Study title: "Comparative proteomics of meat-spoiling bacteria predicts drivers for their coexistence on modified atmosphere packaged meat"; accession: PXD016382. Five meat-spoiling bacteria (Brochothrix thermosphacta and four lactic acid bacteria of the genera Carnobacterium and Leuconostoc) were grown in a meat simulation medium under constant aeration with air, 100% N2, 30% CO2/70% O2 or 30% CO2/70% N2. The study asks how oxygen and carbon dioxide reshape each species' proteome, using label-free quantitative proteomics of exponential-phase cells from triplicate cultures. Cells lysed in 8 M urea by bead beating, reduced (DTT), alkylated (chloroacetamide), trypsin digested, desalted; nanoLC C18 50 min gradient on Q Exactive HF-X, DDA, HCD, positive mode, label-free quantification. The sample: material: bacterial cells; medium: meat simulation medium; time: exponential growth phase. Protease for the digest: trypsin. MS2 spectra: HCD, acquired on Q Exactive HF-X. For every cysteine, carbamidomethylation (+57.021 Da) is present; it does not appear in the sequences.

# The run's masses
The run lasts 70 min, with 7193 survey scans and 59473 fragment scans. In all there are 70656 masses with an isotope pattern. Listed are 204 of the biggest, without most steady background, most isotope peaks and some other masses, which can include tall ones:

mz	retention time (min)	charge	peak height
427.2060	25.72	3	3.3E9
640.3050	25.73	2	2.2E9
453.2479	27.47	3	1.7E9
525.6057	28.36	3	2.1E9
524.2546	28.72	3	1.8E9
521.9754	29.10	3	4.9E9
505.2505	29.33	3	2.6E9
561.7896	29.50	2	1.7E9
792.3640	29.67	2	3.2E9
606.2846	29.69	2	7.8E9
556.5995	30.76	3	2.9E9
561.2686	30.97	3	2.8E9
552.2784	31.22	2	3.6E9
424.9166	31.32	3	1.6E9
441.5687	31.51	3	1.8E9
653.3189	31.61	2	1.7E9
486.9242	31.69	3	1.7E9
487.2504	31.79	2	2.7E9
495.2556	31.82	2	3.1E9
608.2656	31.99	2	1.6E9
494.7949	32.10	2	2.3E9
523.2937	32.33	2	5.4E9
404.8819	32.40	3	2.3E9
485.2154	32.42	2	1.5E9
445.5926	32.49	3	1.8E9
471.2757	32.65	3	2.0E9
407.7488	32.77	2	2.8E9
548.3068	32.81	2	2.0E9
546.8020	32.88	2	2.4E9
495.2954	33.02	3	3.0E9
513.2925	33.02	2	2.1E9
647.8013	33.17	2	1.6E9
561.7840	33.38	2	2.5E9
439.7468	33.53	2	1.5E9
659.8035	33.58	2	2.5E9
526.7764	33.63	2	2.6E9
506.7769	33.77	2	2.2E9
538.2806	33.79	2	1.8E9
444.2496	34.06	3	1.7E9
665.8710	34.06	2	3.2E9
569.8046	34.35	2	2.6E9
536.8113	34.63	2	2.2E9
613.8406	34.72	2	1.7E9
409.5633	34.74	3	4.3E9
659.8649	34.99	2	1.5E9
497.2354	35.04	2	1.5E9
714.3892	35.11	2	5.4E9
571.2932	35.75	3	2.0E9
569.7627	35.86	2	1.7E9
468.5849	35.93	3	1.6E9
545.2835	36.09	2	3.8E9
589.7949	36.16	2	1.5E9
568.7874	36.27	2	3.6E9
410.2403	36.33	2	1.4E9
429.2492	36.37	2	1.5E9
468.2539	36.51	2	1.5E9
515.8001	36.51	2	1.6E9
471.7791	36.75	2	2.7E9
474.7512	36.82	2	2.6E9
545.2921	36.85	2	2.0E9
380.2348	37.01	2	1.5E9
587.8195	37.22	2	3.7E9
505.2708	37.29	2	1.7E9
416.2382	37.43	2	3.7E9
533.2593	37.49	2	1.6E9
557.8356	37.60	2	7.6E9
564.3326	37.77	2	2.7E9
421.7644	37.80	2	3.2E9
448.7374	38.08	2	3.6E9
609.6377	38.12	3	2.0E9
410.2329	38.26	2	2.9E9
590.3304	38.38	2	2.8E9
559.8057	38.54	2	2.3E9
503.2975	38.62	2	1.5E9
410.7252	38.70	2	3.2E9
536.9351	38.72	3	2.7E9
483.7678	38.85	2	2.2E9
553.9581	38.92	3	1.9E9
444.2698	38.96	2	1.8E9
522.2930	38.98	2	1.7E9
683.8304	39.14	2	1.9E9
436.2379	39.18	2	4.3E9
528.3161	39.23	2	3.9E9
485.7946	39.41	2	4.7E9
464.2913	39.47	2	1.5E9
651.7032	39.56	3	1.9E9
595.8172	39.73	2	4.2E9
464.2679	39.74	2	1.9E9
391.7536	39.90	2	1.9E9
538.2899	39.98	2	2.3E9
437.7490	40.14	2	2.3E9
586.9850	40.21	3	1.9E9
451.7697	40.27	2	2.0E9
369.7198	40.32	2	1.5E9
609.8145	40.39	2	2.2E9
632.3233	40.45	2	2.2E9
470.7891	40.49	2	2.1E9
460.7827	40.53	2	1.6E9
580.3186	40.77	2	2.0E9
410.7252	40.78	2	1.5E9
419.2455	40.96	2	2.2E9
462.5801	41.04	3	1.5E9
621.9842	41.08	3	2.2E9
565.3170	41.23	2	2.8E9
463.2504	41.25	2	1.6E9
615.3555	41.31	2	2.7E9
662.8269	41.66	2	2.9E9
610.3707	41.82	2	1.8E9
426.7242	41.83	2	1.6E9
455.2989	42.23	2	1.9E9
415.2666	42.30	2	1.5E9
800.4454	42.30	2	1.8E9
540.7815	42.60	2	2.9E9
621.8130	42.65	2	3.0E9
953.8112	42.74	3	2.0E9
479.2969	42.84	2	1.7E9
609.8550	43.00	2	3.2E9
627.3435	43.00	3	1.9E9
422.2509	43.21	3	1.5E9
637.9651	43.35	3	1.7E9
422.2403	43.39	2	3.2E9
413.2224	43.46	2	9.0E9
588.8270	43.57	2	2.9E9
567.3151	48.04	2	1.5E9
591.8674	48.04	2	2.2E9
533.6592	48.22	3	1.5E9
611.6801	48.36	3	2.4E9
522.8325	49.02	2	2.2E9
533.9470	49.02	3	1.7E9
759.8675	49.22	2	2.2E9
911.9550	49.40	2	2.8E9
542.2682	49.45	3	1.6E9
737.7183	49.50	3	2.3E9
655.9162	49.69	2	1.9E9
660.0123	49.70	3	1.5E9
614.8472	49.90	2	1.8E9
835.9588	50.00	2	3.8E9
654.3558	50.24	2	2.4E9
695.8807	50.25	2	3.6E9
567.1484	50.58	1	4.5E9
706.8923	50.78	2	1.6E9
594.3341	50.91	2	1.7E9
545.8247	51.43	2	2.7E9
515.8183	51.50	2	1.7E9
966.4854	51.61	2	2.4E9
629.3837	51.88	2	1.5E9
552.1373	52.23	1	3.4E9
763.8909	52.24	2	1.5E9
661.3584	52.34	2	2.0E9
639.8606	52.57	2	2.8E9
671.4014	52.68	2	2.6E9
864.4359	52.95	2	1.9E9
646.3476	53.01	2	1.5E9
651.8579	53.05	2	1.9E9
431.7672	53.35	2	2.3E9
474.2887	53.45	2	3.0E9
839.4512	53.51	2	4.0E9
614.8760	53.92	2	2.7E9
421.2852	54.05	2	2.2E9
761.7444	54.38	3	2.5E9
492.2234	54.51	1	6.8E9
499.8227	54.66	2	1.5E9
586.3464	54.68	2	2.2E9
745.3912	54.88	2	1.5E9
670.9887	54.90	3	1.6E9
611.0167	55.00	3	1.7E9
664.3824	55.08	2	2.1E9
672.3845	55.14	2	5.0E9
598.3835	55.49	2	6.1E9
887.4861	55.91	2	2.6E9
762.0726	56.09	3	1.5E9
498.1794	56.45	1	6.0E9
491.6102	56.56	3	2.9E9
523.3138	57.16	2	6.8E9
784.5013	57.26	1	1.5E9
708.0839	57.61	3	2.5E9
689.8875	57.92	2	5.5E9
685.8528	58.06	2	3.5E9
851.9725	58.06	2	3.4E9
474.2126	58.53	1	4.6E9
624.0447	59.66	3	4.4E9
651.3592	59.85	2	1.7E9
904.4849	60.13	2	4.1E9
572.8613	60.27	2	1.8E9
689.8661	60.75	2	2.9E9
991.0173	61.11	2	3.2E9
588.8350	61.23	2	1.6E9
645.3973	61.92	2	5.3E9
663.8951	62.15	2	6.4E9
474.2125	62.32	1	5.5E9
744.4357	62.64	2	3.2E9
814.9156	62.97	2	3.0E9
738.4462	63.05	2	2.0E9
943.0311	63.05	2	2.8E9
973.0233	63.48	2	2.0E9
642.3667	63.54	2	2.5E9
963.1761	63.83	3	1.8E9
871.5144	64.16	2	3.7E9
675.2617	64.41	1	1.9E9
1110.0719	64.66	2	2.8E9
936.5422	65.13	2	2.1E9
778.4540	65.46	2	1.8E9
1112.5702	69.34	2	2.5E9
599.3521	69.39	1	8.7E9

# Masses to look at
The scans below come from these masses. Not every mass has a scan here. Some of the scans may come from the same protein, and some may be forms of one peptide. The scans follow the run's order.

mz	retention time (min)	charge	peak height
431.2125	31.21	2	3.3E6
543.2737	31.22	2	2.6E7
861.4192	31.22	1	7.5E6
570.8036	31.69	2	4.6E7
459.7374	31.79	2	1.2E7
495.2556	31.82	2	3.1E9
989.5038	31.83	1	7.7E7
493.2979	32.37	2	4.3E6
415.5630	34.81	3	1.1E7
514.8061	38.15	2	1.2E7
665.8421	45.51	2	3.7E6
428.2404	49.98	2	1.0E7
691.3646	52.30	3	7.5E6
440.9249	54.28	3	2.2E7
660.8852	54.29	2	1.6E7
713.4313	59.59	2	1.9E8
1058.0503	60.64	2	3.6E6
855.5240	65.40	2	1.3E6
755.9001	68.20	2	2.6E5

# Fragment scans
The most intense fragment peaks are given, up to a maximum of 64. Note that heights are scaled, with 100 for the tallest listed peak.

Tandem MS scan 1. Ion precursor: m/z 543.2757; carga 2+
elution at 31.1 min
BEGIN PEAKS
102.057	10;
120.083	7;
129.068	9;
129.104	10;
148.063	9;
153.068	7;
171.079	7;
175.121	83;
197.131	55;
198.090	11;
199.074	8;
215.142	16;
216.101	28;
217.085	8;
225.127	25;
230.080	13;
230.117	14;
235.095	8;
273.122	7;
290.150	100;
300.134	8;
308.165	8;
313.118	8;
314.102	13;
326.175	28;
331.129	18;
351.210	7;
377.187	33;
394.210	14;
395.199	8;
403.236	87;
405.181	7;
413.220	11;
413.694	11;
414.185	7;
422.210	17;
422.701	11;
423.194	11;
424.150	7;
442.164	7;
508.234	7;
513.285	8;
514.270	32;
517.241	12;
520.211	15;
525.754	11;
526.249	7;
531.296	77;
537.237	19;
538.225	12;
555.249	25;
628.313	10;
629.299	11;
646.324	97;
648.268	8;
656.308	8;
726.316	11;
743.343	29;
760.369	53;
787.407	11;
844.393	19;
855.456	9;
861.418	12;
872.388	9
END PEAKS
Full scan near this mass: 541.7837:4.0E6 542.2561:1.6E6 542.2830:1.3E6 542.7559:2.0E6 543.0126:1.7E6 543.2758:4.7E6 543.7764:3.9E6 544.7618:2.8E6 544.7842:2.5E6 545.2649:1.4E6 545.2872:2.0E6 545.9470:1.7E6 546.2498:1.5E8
Ion assignments: {"y1": 175.121, "y2": 290.150, "y3": 403.236, "y4": 531.296, "y5": 646.324, "y6": 760.369, "y7": 861.418, "b2": 225.127, "b3": 326.175, "b5": 555.249, "y2-NH3": 273.122, "y4-H2O": 513.285, "y4-NH3": 514.270, "y5-H2O": 628.313, "y5-NH3": 629.299, "y6-NH3": 743.343, "y7-NH3": 844.393, "y7-NH3²⁺": 422.701, "b3-H2O": 308.165, "b4-H2O": 422.210, "b4-NH3": 423.194, "b5-H2O": 537.237, "b5-NH3": 538.225, "a2": 197.131, "int(TN-H2O)": 198.090, "int(LT)": 215.142, "int(TN)": 216.101, "int(ND)": 230.080, "int(TND-H2O)": 313.118, "int(TND)": 331.129}
Assignment: E[-18.0106]LTNDQLDR
Estimated confidence: 0.85
Protein: Small ribosomal subunit protein uS13 (rpsM, A0A2R7ZU74)

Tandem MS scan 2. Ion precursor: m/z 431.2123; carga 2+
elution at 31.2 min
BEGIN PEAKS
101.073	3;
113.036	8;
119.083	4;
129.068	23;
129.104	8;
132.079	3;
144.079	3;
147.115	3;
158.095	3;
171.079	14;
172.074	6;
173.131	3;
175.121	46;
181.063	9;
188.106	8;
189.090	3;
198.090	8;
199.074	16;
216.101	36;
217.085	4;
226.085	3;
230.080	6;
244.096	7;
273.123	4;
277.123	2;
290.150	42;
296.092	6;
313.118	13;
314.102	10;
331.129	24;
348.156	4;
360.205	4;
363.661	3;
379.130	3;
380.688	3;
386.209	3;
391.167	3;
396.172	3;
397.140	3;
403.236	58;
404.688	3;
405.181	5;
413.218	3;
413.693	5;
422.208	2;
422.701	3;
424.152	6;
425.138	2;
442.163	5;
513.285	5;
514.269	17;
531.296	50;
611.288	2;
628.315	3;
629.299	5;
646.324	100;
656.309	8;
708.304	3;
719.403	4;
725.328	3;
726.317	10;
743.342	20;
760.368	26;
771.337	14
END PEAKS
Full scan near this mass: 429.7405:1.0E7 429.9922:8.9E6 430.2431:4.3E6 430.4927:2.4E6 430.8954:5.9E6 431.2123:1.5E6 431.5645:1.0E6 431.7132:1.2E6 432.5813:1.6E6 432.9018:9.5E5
Against scan 1, this peptide measures about 224.13 Da lighter. The two peak together, so the shorter may have broken off the longer in the ion source. Shared peaks include scan 1's y1, y2, y3, y4, y5 and y6. Shifted by that mass: that scan's b5 to 331.129 (b3 here).
Ion assignments: {"y1": 175.121, "y2": 290.150, "y3": 403.236, "y4": 531.296, "y5": 646.324, "y6": 760.368, "y6²⁺": 380.688, "b2": 216.101, "b3": 331.129, "y1-NH3": 158.095, "y2-NH3": 273.123, "y3-NH3": 386.209, "y4-H2O": 513.285, "y4-NH3": 514.269, "y5-H2O": 628.315, "y5-NH3": 629.299, "y6-NH3": 743.342, "b2-H2O": 198.090, "b2-NH3": 199.074, "b3-H2O": 313.118, "b3-NH3": 314.102, "b4-NH3": 442.163, "a2": 188.106, "prec-H2O²⁺": 422.208, "prec-NH3²⁺": 422.701, "int(ND)": 230.080, "int(DQ)": 244.096, "imm Q": 101.073}
Assignment: TNDQLDR
Estimated confidence: 0.99
Protein: Small ribosomal subunit protein uS13 (rpsM, A0A2R7ZU74)

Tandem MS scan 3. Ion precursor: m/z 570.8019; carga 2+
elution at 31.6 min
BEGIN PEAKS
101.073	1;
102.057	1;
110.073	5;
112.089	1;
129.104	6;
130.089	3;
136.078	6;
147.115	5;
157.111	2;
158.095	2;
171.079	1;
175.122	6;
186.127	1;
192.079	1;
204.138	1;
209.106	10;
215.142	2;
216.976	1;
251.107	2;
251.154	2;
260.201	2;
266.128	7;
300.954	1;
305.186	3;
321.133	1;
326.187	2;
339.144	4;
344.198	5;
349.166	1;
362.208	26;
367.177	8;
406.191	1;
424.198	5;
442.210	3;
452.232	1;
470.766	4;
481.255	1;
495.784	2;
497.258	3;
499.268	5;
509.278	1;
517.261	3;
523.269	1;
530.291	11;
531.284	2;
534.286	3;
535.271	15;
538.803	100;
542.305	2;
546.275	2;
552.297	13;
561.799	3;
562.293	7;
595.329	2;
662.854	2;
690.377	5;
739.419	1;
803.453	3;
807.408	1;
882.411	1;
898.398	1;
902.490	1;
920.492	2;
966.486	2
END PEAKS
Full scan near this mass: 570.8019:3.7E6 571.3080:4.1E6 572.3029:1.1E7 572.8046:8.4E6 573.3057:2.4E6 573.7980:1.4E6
Ion assignments: {"y1": 175.122, "y5": 595.329, "b4": 546.275, "b8": 966.486, "y1-NH3": 158.095, "prec-H2O²⁺": 561.799, "prec-NH3²⁺": 562.293, "imm Y": 136.078}
Assignment: RLM[+15.9949]EIGSYR
Estimated confidence: 0.85
Protein: Small ribosomal subunit protein uS13 (rpsM, A0A2R7ZU74)

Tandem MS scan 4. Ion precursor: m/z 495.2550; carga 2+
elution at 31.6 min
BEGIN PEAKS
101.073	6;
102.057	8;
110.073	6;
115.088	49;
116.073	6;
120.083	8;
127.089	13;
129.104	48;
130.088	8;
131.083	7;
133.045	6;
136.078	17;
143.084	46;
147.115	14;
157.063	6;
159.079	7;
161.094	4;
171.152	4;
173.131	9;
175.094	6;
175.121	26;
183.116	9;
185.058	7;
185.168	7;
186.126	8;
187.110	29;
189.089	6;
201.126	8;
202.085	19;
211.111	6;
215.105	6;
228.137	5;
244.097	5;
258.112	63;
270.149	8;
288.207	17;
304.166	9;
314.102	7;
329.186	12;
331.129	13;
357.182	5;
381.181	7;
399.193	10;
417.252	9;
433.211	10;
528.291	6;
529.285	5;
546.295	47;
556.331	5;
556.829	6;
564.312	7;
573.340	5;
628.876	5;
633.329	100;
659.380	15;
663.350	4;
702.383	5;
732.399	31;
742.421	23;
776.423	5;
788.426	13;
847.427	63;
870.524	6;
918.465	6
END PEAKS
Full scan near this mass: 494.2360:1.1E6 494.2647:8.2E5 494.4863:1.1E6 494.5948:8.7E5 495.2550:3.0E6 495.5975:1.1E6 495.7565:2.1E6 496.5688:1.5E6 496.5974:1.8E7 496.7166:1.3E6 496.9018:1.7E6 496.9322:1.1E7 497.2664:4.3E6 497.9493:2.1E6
Ion assignments: {"y1": 175.121, "y2": 288.207, "y3": 417.252, "y4": 546.295, "y5": 633.329, "y6": 732.399, "y7": 847.427, "y8": 918.465, "b2": 143.084, "b3": 258.112, "b4": 357.182, "a2": 115.088, "a4": 329.186, "int(VS)": 187.110, "int(DV)": 215.105, "imm E": 102.057}
Assignment: AADVSEEIR
Estimated confidence: 0.99
Protein: Small ribosomal subunit protein uS13 (rpsM, A0A2R7ZU74)

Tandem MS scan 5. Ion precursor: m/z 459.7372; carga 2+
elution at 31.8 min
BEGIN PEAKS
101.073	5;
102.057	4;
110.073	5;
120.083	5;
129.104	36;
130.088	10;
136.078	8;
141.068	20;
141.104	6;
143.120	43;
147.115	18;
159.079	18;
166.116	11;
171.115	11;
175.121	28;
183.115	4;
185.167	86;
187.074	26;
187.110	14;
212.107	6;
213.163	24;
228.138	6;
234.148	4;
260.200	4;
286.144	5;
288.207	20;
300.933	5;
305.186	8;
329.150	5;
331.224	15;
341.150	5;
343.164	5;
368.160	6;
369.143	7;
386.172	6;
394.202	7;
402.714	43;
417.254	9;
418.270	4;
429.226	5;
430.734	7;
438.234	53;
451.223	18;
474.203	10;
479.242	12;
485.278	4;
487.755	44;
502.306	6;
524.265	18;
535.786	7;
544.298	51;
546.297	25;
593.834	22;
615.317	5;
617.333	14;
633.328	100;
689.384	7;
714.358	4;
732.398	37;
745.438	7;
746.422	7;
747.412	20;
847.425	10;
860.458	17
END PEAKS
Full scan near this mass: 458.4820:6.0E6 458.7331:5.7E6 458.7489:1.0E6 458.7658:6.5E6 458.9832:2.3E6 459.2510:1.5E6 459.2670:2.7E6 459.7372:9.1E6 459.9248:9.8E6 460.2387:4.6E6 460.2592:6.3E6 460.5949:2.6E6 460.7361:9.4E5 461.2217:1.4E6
Compared with scan 4, the neutral mass is about 71.04 Da lighter. The two peak together, so the shorter may have broken off the longer in the ion source. Shared peaks include scan 4's y1, y2, y3, y4, y5, y6 and y7. Moved by the same mass: that scan's b3 to 187.074 (b2 here), b4 to 286.144 (b3 here).
Ion assignments: {"y1": 175.121, "y2": 288.207, "y3": 417.254, "y4": 546.297, "y5": 633.328, "y6": 732.398, "y7": 847.425, "b2": 187.074, "b3": 286.144, "y5-H2O": 615.317, "a2": 159.079, "prec-NH3²⁺": 451.223, "imm E": 102.057}
Assignment: ADVSEEIR
Estimated confidence: 0.99
Protein: Small ribosomal subunit protein uS13 (rpsM, A0A2R7ZU74)

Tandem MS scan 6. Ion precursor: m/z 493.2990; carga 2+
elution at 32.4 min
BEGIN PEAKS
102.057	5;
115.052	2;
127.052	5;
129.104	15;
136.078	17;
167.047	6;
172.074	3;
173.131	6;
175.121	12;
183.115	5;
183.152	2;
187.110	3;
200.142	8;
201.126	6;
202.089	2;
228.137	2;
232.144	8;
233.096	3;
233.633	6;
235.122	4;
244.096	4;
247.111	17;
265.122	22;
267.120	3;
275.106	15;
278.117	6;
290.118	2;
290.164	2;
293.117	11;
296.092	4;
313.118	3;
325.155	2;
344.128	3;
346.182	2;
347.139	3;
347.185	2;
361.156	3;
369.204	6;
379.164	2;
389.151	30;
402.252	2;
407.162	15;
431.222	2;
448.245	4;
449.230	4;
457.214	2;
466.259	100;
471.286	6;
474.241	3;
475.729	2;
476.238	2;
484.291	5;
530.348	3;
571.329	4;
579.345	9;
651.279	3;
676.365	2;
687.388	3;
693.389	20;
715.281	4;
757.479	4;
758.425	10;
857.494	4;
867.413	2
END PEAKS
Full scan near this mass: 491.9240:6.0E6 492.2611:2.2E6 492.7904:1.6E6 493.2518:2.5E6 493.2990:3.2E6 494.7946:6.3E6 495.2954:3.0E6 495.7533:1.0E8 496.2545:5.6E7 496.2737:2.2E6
Ion assignments: {"y1": 175.121, "y4": 530.348, "y6": 757.479, "b3-H2O": 325.155, "a1": 102.057, "a2": 201.126, "prec-H2O²⁺": 484.291}
Assignment: EVNLNIKR
Estimated confidence: 0.90
Protein: Small ribosomal subunit protein uS13 (rpsM, A0A2R7ZU74)

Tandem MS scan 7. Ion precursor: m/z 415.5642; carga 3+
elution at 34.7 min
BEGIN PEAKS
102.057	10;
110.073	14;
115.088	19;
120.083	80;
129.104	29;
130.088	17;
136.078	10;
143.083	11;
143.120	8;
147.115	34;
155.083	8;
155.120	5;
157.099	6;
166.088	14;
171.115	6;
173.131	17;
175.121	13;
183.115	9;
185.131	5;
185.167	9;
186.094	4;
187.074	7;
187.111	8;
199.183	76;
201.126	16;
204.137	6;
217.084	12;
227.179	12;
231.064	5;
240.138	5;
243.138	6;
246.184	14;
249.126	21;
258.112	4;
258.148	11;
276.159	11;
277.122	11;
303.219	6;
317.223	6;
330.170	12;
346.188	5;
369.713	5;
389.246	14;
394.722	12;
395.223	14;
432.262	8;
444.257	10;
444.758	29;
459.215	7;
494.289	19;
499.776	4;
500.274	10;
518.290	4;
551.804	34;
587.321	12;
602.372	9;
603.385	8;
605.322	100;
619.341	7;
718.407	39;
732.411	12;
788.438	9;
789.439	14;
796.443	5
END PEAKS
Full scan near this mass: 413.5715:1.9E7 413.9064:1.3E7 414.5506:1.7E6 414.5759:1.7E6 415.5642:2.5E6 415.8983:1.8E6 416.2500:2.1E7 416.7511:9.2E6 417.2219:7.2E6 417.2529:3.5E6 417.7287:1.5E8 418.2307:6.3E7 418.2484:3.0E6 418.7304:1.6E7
Against scan 4, this peptide measures about 255.18 Da heavier. The peaks in common include scan 4's b2, b3 and y1.
Ion assignments: {"y1": 175.121, "y7²⁺": 444.758, "y8²⁺": 494.289, "y9²⁺": 551.804, "y10²⁺": 587.321, "b2": 143.083, "b3": 258.112, "a2": 115.088, "imm E": 102.057}
Assignment: AADVSEEIRVR
Estimated confidence: 0.70
Protein: Small ribosomal subunit protein uS13 (rpsM, A0A2R7ZU74), if the peptide is right

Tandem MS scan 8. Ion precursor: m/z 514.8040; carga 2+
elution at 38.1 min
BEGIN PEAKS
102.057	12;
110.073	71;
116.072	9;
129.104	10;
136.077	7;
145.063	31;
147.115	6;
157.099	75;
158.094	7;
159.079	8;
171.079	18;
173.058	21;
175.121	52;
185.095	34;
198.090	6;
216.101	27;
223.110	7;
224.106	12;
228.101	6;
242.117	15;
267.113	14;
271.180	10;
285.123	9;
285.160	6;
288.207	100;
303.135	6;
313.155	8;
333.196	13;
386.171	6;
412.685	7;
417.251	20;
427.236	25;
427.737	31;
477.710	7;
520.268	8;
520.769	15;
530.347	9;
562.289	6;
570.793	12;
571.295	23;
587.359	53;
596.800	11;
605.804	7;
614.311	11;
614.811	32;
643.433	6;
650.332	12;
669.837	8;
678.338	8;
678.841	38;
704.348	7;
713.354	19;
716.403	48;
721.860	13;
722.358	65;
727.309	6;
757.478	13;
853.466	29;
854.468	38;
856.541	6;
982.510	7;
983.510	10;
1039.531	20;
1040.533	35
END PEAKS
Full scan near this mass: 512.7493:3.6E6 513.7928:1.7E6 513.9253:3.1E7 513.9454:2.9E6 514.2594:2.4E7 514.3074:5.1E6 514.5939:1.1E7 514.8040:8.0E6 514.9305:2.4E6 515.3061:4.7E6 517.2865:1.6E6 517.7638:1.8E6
Against scan 6, the neutral mass is about 43.01 Da heavier. Recurring here: that scan's y1, y4 and y6.
Ion assignments: {"y1": 175.121, "y4": 530.347, "y5": 643.433, "y6": 757.478, "y7": 856.541, "b1": 173.058, "b3": 386.171, "y1-NH3": 158.094, "a1": 145.063, "imm E": 102.057}
Assignment: [+43.0058]-EVNLNIKR
Estimated confidence: 0.65
Alternative assignments: [+43.0058]-EVNLNKIR, 0.05
Two adjacent residues could be the other way round.
Protein: Small ribosomal subunit protein uS13 (rpsM, A0A2R7ZU74), if the peptide is right

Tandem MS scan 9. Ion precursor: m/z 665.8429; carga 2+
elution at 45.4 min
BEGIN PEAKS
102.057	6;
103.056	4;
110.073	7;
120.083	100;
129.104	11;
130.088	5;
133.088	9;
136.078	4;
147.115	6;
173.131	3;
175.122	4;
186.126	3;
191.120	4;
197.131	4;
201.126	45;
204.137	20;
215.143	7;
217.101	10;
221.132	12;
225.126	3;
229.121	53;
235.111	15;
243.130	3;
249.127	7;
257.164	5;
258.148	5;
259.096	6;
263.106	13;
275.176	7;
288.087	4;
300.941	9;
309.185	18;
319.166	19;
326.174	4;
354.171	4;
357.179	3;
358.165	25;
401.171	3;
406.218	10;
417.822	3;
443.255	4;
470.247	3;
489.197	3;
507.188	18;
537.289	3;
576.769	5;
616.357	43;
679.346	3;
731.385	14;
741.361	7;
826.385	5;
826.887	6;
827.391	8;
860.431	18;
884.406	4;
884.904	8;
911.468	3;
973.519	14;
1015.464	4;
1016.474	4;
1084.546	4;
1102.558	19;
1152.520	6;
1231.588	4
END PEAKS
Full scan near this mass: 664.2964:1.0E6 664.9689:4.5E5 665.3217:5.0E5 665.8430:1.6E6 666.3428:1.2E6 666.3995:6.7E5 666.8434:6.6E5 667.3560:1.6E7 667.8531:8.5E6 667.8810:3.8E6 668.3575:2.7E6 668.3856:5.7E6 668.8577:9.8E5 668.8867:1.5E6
Ion assignments: {"y1": 147.115, "y2": 275.176, "y3": 406.218, "y5": 616.357, "y6": 731.385, "y7": 860.431, "y8": 973.519, "y9": 1102.558, "b2": 229.121, "b3": 358.165, "y1-H2O": 129.104, "y1-NH3": 130.088, "y2-H2O": 257.164, "y2-NH3": 258.148, "y9-H2O": 1084.546, "a2": 201.126, "int(DPL)": 326.174, "int(PLMQ)": 470.247, "imm E": 102.057}
Assignment: VEEIEDPLMQK
Estimated confidence: 0.99
Protein: DUF2200 domain-containing protein (CKN69_05470, A0A7Z8D0S4)

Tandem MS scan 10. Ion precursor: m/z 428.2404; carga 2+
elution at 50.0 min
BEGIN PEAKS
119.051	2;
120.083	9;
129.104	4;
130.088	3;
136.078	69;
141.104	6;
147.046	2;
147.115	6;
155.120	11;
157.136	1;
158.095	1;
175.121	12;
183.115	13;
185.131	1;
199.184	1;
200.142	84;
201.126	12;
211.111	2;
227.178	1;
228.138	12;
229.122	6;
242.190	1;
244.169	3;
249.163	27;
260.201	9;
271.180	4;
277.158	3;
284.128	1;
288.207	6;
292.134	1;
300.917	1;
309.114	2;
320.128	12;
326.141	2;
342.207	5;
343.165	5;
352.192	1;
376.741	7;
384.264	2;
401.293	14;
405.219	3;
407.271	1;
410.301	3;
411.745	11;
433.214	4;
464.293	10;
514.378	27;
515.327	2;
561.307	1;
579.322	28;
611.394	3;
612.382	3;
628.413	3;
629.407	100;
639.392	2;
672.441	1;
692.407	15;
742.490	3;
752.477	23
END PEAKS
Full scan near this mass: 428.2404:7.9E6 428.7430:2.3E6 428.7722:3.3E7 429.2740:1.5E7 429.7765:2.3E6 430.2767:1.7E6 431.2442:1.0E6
Ion assignments: {"y1": 147.115, "y2": 260.201, "y3": 407.271, "y4": 464.293, "y5": 579.322, "y6": 692.407, "b2": 277.158, "y1-H2O": 129.104, "y1-NH3": 130.088, "y2-H2O": 242.190, "y5-H2O": 561.307, "a2": 249.163, "int(DGF)": 320.128, "int(LDGF)": 433.214, "imm F": 120.083, "imm Y": 136.078}
Assignment: YLDGFLK
Estimated confidence: 0.99
Protein: ABC transporter (CKN69_08435, A0A7Z8CY07)
Likely co-fragmented peptide: NIDILIR, 2+, precursor 428.77. Ions: y1 175.121, b2 228.138, y2 288.207, b3 343.165, y3 401.293, y4 514.378, y5 629.407, y6 742.490

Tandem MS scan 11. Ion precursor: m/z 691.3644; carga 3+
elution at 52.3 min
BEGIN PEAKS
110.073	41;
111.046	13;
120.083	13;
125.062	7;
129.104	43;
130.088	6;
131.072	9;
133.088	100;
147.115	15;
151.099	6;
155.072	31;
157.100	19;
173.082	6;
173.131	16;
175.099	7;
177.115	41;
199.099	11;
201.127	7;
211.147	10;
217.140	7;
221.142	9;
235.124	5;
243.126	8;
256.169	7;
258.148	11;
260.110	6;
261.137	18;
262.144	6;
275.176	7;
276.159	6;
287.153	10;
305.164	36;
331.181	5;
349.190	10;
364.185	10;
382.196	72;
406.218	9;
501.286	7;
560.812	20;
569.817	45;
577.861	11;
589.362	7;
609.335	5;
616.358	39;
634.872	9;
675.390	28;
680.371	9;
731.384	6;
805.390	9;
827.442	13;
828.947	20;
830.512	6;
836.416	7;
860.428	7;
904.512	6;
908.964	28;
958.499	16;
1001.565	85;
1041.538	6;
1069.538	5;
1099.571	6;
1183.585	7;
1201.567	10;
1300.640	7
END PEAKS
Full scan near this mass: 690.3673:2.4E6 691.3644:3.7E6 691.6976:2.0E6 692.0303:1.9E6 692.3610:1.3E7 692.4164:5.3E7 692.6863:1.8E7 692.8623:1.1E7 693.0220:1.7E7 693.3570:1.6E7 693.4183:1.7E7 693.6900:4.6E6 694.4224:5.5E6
Compared with scan 9, this peptide measures about 741.40 Da heavier. Recurring here: scan 9's y1, y2, y3, y5, y6 and y7. Moved by the same mass: scan 9's b3 to 1099.571 (b10 here).
Ion assignments: {"y1": 147.115, "y2": 275.176, "y3": 406.218, "y5": 616.358, "y6": 731.384, "y7": 860.428, "y14²⁺": 828.947, "y15²⁺": 908.964, "y16²⁺": 958.499, "b2": 157.100, "b3": 256.169, "b10": 1099.571, "y1-NH3": 130.088, "y2-NH3": 258.148, "a2": 129.104}
Assignment: GVVCGIRVEEIEDPLMQK
Estimated confidence: 0.99
Protein: DUF2200 domain-containing protein (CKN69_05470, A0A7Z8D0S4)

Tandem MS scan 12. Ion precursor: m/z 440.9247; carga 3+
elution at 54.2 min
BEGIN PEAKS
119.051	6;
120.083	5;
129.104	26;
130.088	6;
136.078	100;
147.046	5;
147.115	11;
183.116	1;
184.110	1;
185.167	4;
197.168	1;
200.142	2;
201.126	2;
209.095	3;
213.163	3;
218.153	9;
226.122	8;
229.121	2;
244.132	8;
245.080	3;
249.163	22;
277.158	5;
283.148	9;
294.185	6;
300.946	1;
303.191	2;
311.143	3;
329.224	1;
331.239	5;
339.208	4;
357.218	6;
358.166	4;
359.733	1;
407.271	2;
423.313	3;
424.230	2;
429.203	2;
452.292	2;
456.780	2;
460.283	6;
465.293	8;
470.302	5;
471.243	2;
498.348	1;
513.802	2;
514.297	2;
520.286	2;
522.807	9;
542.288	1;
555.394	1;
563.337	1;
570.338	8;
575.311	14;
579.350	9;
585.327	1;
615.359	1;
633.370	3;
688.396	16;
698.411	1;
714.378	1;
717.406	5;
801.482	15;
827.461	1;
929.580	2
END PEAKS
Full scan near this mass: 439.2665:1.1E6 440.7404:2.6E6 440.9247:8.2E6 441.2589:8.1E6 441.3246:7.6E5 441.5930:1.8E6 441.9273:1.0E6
Ion assignments: {"y1": 147.115, "y2": 218.153, "y3": 331.239, "y4": 460.283, "y5": 575.311, "y6": 688.396, "y7": 801.482, "y8": 929.580, "y8²⁺": 465.293, "y9²⁺": 522.807, "y10²⁺": 579.350, "b2": 277.158, "b4": 520.286, "b5": 633.370, "y1-H2O": 129.104, "y1-NH3": 130.088, "y2-H2O": 200.142, "y2-NH3": 201.126, "y8-NH3²⁺": 456.780, "y9-H2O²⁺": 513.802, "y9-NH3²⁺": 514.297, "b5-H2O": 615.359, "a2": 249.163, "int(LD)": 229.121, "int(DK)": 244.132, "int(DE)": 245.080, "int(LDK)": 357.218, "int(IDE)": 358.166, "int(DELA)": 429.203, "int(LDKL)": 470.302, "imm Y": 136.078}
Assignment: YLDKLIDELAK
Estimated confidence: 0.99
Protein: DUF2200 domain-containing protein (CKN69_05470, A0A7Z8D0S4)

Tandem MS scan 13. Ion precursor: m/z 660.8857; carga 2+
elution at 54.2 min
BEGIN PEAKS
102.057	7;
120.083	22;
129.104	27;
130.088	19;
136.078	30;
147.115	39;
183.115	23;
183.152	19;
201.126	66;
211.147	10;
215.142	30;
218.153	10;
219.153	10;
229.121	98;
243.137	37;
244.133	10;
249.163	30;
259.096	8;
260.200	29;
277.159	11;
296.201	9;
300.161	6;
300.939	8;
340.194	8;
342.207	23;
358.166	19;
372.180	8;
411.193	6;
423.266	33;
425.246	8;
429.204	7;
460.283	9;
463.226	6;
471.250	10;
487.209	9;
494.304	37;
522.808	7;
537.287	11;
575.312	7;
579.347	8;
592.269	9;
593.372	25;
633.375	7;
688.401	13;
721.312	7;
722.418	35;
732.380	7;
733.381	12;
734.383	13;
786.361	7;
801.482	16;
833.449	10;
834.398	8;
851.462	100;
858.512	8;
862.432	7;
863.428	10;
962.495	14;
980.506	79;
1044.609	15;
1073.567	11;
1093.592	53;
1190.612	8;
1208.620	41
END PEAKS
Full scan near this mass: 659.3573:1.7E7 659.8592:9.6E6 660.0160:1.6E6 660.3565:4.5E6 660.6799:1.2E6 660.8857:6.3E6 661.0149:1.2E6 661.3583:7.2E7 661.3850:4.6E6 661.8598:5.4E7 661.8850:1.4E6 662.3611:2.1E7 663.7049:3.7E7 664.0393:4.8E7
Same neutral mass as scan 12, in a different charge state and at about the same time. Recurring here: that scan's y1, y2, y4, y5, y6, y7, y9²⁺ and y10²⁺.
Ion assignments: {"y1": 147.115, "y2": 218.153, "y4": 460.283, "y5": 575.312, "y6": 688.401, "y7": 801.482, "y9": 1044.609, "y9²⁺": 522.808, "y10²⁺": 579.347, "b2": 277.159, "b5": 633.375, "y1-H2O": 129.104, "y1-NH3": 130.088, "y2-NH3": 201.126, "a2": 249.163, "int(IDE)": 358.166, "int(DELA)": 429.204, "imm E": 102.057, "imm Y": 136.078}
Assignment: YLDKLIDELAK
Estimated confidence: 0.99
Protein: DUF2200 domain-containing protein (CKN69_05470, A0A7Z8D0S4)
Likely co-fragmented peptide: LDLEEEVAYIK, 2+, precursor 661.36. Ions: b2 229.121, y2 260.200, b3 342.207, y3 423.266, b4 471.250, y4 494.304, y5 593.372, y6 722.418, y7 851.462, y8 980.506, y9 1093.592, y10 1208.620

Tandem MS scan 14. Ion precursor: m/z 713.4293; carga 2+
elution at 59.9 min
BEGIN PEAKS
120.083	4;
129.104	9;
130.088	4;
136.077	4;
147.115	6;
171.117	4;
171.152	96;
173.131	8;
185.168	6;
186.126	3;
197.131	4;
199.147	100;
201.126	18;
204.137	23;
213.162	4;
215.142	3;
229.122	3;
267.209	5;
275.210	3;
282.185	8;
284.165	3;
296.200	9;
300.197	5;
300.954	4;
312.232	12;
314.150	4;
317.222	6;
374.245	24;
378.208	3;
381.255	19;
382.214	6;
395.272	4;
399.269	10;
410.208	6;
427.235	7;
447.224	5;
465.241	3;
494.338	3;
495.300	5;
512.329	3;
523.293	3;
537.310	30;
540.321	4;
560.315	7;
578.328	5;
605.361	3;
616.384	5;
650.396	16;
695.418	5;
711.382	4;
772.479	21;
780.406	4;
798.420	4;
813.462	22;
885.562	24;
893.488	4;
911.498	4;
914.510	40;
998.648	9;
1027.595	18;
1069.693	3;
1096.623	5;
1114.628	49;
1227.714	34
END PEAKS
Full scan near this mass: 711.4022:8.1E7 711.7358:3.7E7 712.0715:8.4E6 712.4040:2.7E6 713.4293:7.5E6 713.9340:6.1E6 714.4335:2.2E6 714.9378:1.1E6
Ion assignments: {"y1": 147.115, "y2": 204.137, "y3": 317.222, "y4": 374.245, "y5": 537.310, "y6": 650.396, "y7": 813.462, "y8": 914.510, "y9": 1027.595, "y10": 1114.628, "y11": 1227.714, "b2": 199.147, "b3": 312.232, "b4": 399.269, "y1-H2O": 129.104, "y1-NH3": 130.088, "y2-H2O": 186.126, "y3-NH3": 300.197, "y10-H2O": 1096.623, "y11-H2O²⁺": 605.361, "b4-H2O": 381.255, "b5-H2O": 494.338, "a2": 171.152, "int(IS-CO)": 173.131, "int(VI-CO)": 185.168, "int(LT-H2O)": 197.131, "int(IS)": 201.126, "int(VI)": 213.162, "int(LT)": 215.142, "int(LTY)": 378.208, "int(SLTY)": 465.241, "imm Y": 136.077}
Assignment: VVISLTYIYGIGK
Estimated confidence: 0.99
Protein: Small ribosomal subunit protein uS13 (rpsM, A0A2R7ZU74)

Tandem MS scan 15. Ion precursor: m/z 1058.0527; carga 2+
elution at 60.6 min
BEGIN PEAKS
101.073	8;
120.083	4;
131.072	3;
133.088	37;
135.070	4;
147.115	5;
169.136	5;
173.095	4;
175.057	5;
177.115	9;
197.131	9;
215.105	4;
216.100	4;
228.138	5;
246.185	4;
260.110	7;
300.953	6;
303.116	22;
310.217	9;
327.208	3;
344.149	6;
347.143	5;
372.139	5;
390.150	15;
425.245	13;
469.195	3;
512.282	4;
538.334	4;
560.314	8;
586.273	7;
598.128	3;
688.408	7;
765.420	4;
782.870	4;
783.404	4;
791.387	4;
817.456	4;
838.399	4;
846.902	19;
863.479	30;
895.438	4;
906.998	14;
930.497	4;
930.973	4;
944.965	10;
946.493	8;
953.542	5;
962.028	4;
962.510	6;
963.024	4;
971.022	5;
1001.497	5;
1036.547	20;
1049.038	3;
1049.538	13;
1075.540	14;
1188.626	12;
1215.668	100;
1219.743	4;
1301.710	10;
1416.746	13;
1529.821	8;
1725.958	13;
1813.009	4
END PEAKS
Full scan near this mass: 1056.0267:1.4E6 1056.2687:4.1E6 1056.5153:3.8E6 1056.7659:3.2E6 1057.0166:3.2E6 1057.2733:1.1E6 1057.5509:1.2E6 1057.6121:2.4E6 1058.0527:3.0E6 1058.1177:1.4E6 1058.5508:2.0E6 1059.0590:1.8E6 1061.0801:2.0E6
Ion assignments: {"y10": 1301.710, "y11": 1416.746, "y12": 1529.821, "y12²⁺": 765.420, "b4": 586.273, "b7-H2O": 895.438, "prec-H2O²⁺": 1049.038, "prec-NH3²⁺": 1049.538, "imm F": 120.083}
Assignment: KMYYLDVDLYRYFIGR
Estimated confidence: 0.30
Protein: Glycosyltransferase (RAK27_12245, A0AAW9JXS1), if the peptide is right

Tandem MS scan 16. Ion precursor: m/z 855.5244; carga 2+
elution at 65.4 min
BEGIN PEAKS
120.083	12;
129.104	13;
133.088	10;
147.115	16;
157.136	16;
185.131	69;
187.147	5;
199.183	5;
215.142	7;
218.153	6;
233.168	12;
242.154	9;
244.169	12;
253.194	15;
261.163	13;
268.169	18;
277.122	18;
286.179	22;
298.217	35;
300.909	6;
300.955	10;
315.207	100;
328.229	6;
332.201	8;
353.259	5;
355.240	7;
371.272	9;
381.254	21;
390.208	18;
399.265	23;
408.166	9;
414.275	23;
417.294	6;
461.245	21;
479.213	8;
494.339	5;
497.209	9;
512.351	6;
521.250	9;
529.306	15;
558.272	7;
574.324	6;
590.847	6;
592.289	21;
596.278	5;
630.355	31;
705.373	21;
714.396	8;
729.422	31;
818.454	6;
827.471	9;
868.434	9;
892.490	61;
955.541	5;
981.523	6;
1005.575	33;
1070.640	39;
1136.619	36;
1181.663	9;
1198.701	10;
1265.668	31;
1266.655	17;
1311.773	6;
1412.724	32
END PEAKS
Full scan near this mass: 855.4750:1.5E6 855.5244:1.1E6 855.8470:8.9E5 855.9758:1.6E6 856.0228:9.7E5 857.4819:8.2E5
Ion assignments: {"y1": 147.115, "y2": 244.169, "y10": 1070.640, "y11": 1198.701, "y12": 1311.773, "b2": 185.131, "b3": 286.179, "b4": 399.265, "b5": 512.351, "y1-H2O": 129.104, "y11-NH3": 1181.663, "y11-H2O²⁺": 590.847, "b3-H2O": 268.169, "b4-H2O": 381.254, "b5-H2O": 494.339, "a2": 157.136, "a4": 371.272, "int(TLI)": 328.229, "int(LIQ)": 355.240, "imm F": 120.083}
Assignment: LATLIQPADAVFLLPK
Estimated confidence: 0.90
Protein: ABC transporter (CKN69_08435, A0A7Z8CY07)

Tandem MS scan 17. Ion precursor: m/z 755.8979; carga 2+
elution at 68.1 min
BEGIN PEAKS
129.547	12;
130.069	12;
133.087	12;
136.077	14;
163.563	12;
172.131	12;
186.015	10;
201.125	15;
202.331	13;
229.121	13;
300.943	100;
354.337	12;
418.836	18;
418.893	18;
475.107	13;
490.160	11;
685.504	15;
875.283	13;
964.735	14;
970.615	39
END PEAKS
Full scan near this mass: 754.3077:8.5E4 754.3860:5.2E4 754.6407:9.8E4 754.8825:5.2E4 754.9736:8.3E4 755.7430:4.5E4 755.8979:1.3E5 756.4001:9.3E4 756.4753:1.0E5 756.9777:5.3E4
Ion assignments: nothing assigned
Assignment: unknown

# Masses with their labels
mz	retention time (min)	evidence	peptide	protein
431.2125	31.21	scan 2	TNDQLDR	rpsM
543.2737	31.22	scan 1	E[-18.0106]LTNDQLDR	rpsM
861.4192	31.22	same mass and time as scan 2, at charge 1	TNDQLDR	rpsM
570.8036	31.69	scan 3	RLM[+15.9949]EIGSYR	rpsM
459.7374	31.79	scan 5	ADVSEEIR	rpsM
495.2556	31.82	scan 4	AADVSEEIR	rpsM
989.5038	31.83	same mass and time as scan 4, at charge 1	AADVSEEIR	rpsM
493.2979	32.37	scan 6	EVNLNIKR	rpsM
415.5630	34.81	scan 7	AADVSEEIRVR (uncertain)	rpsM, if the peptide is right
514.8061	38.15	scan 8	[+43.0058]-EVNLNIKR (uncertain)	rpsM, if the peptide is right
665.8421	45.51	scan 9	VEEIEDPLMQK	DUF2200 domain-containing protein (A0A7Z8D0S4)
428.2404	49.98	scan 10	YLDGFLK	ABC transporter (A0A7Z8CY07)
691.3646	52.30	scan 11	GVVCGIRVEEIEDPLMQK	DUF2200 domain-containing protein (A0A7Z8D0S4)
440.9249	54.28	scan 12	YLDKLIDELAK	DUF2200 domain-containing protein (A0A7Z8D0S4)
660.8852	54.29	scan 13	YLDKLIDELAK	DUF2200 domain-containing protein (A0A7Z8D0S4)
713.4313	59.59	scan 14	VVISLTYIYGIGK	rpsM
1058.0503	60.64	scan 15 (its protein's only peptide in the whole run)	KMYYLDVDLYRYFIGR (only a guess)	Glycosyltransferase (A0AAW9JXS1), if the peptide is right (rests on one peptide)
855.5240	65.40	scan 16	LATLIQPADAVFLLPK	ABC transporter (A0A7Z8CY07)
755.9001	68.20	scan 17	no label	-

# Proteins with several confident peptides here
- Scans 1, 2, 3, 4, 5, 6 and 14: 7 peptides of Small ribosomal subunit protein uS13 (rpsM, A0A2R7ZU74). These scans cover residues 15-27, 36-44, 47-55 and 72-87 of its 121 residues. Scans 7 and 8 may belong here too.
- Scans 9, 11, 12 and 13: 3 peptides of DUF2200 domain-containing protein (CKN69_05470, A0A7Z8D0S4). These scans cover residues 76-93 and 96-106 of its 117 residues.
- Scans 10 and 16: 2 peptides of ABC transporter (CKN69_08435, A0A7Z8CY07). These scans cover residues 76-91 and 254-260 of its 410 residues.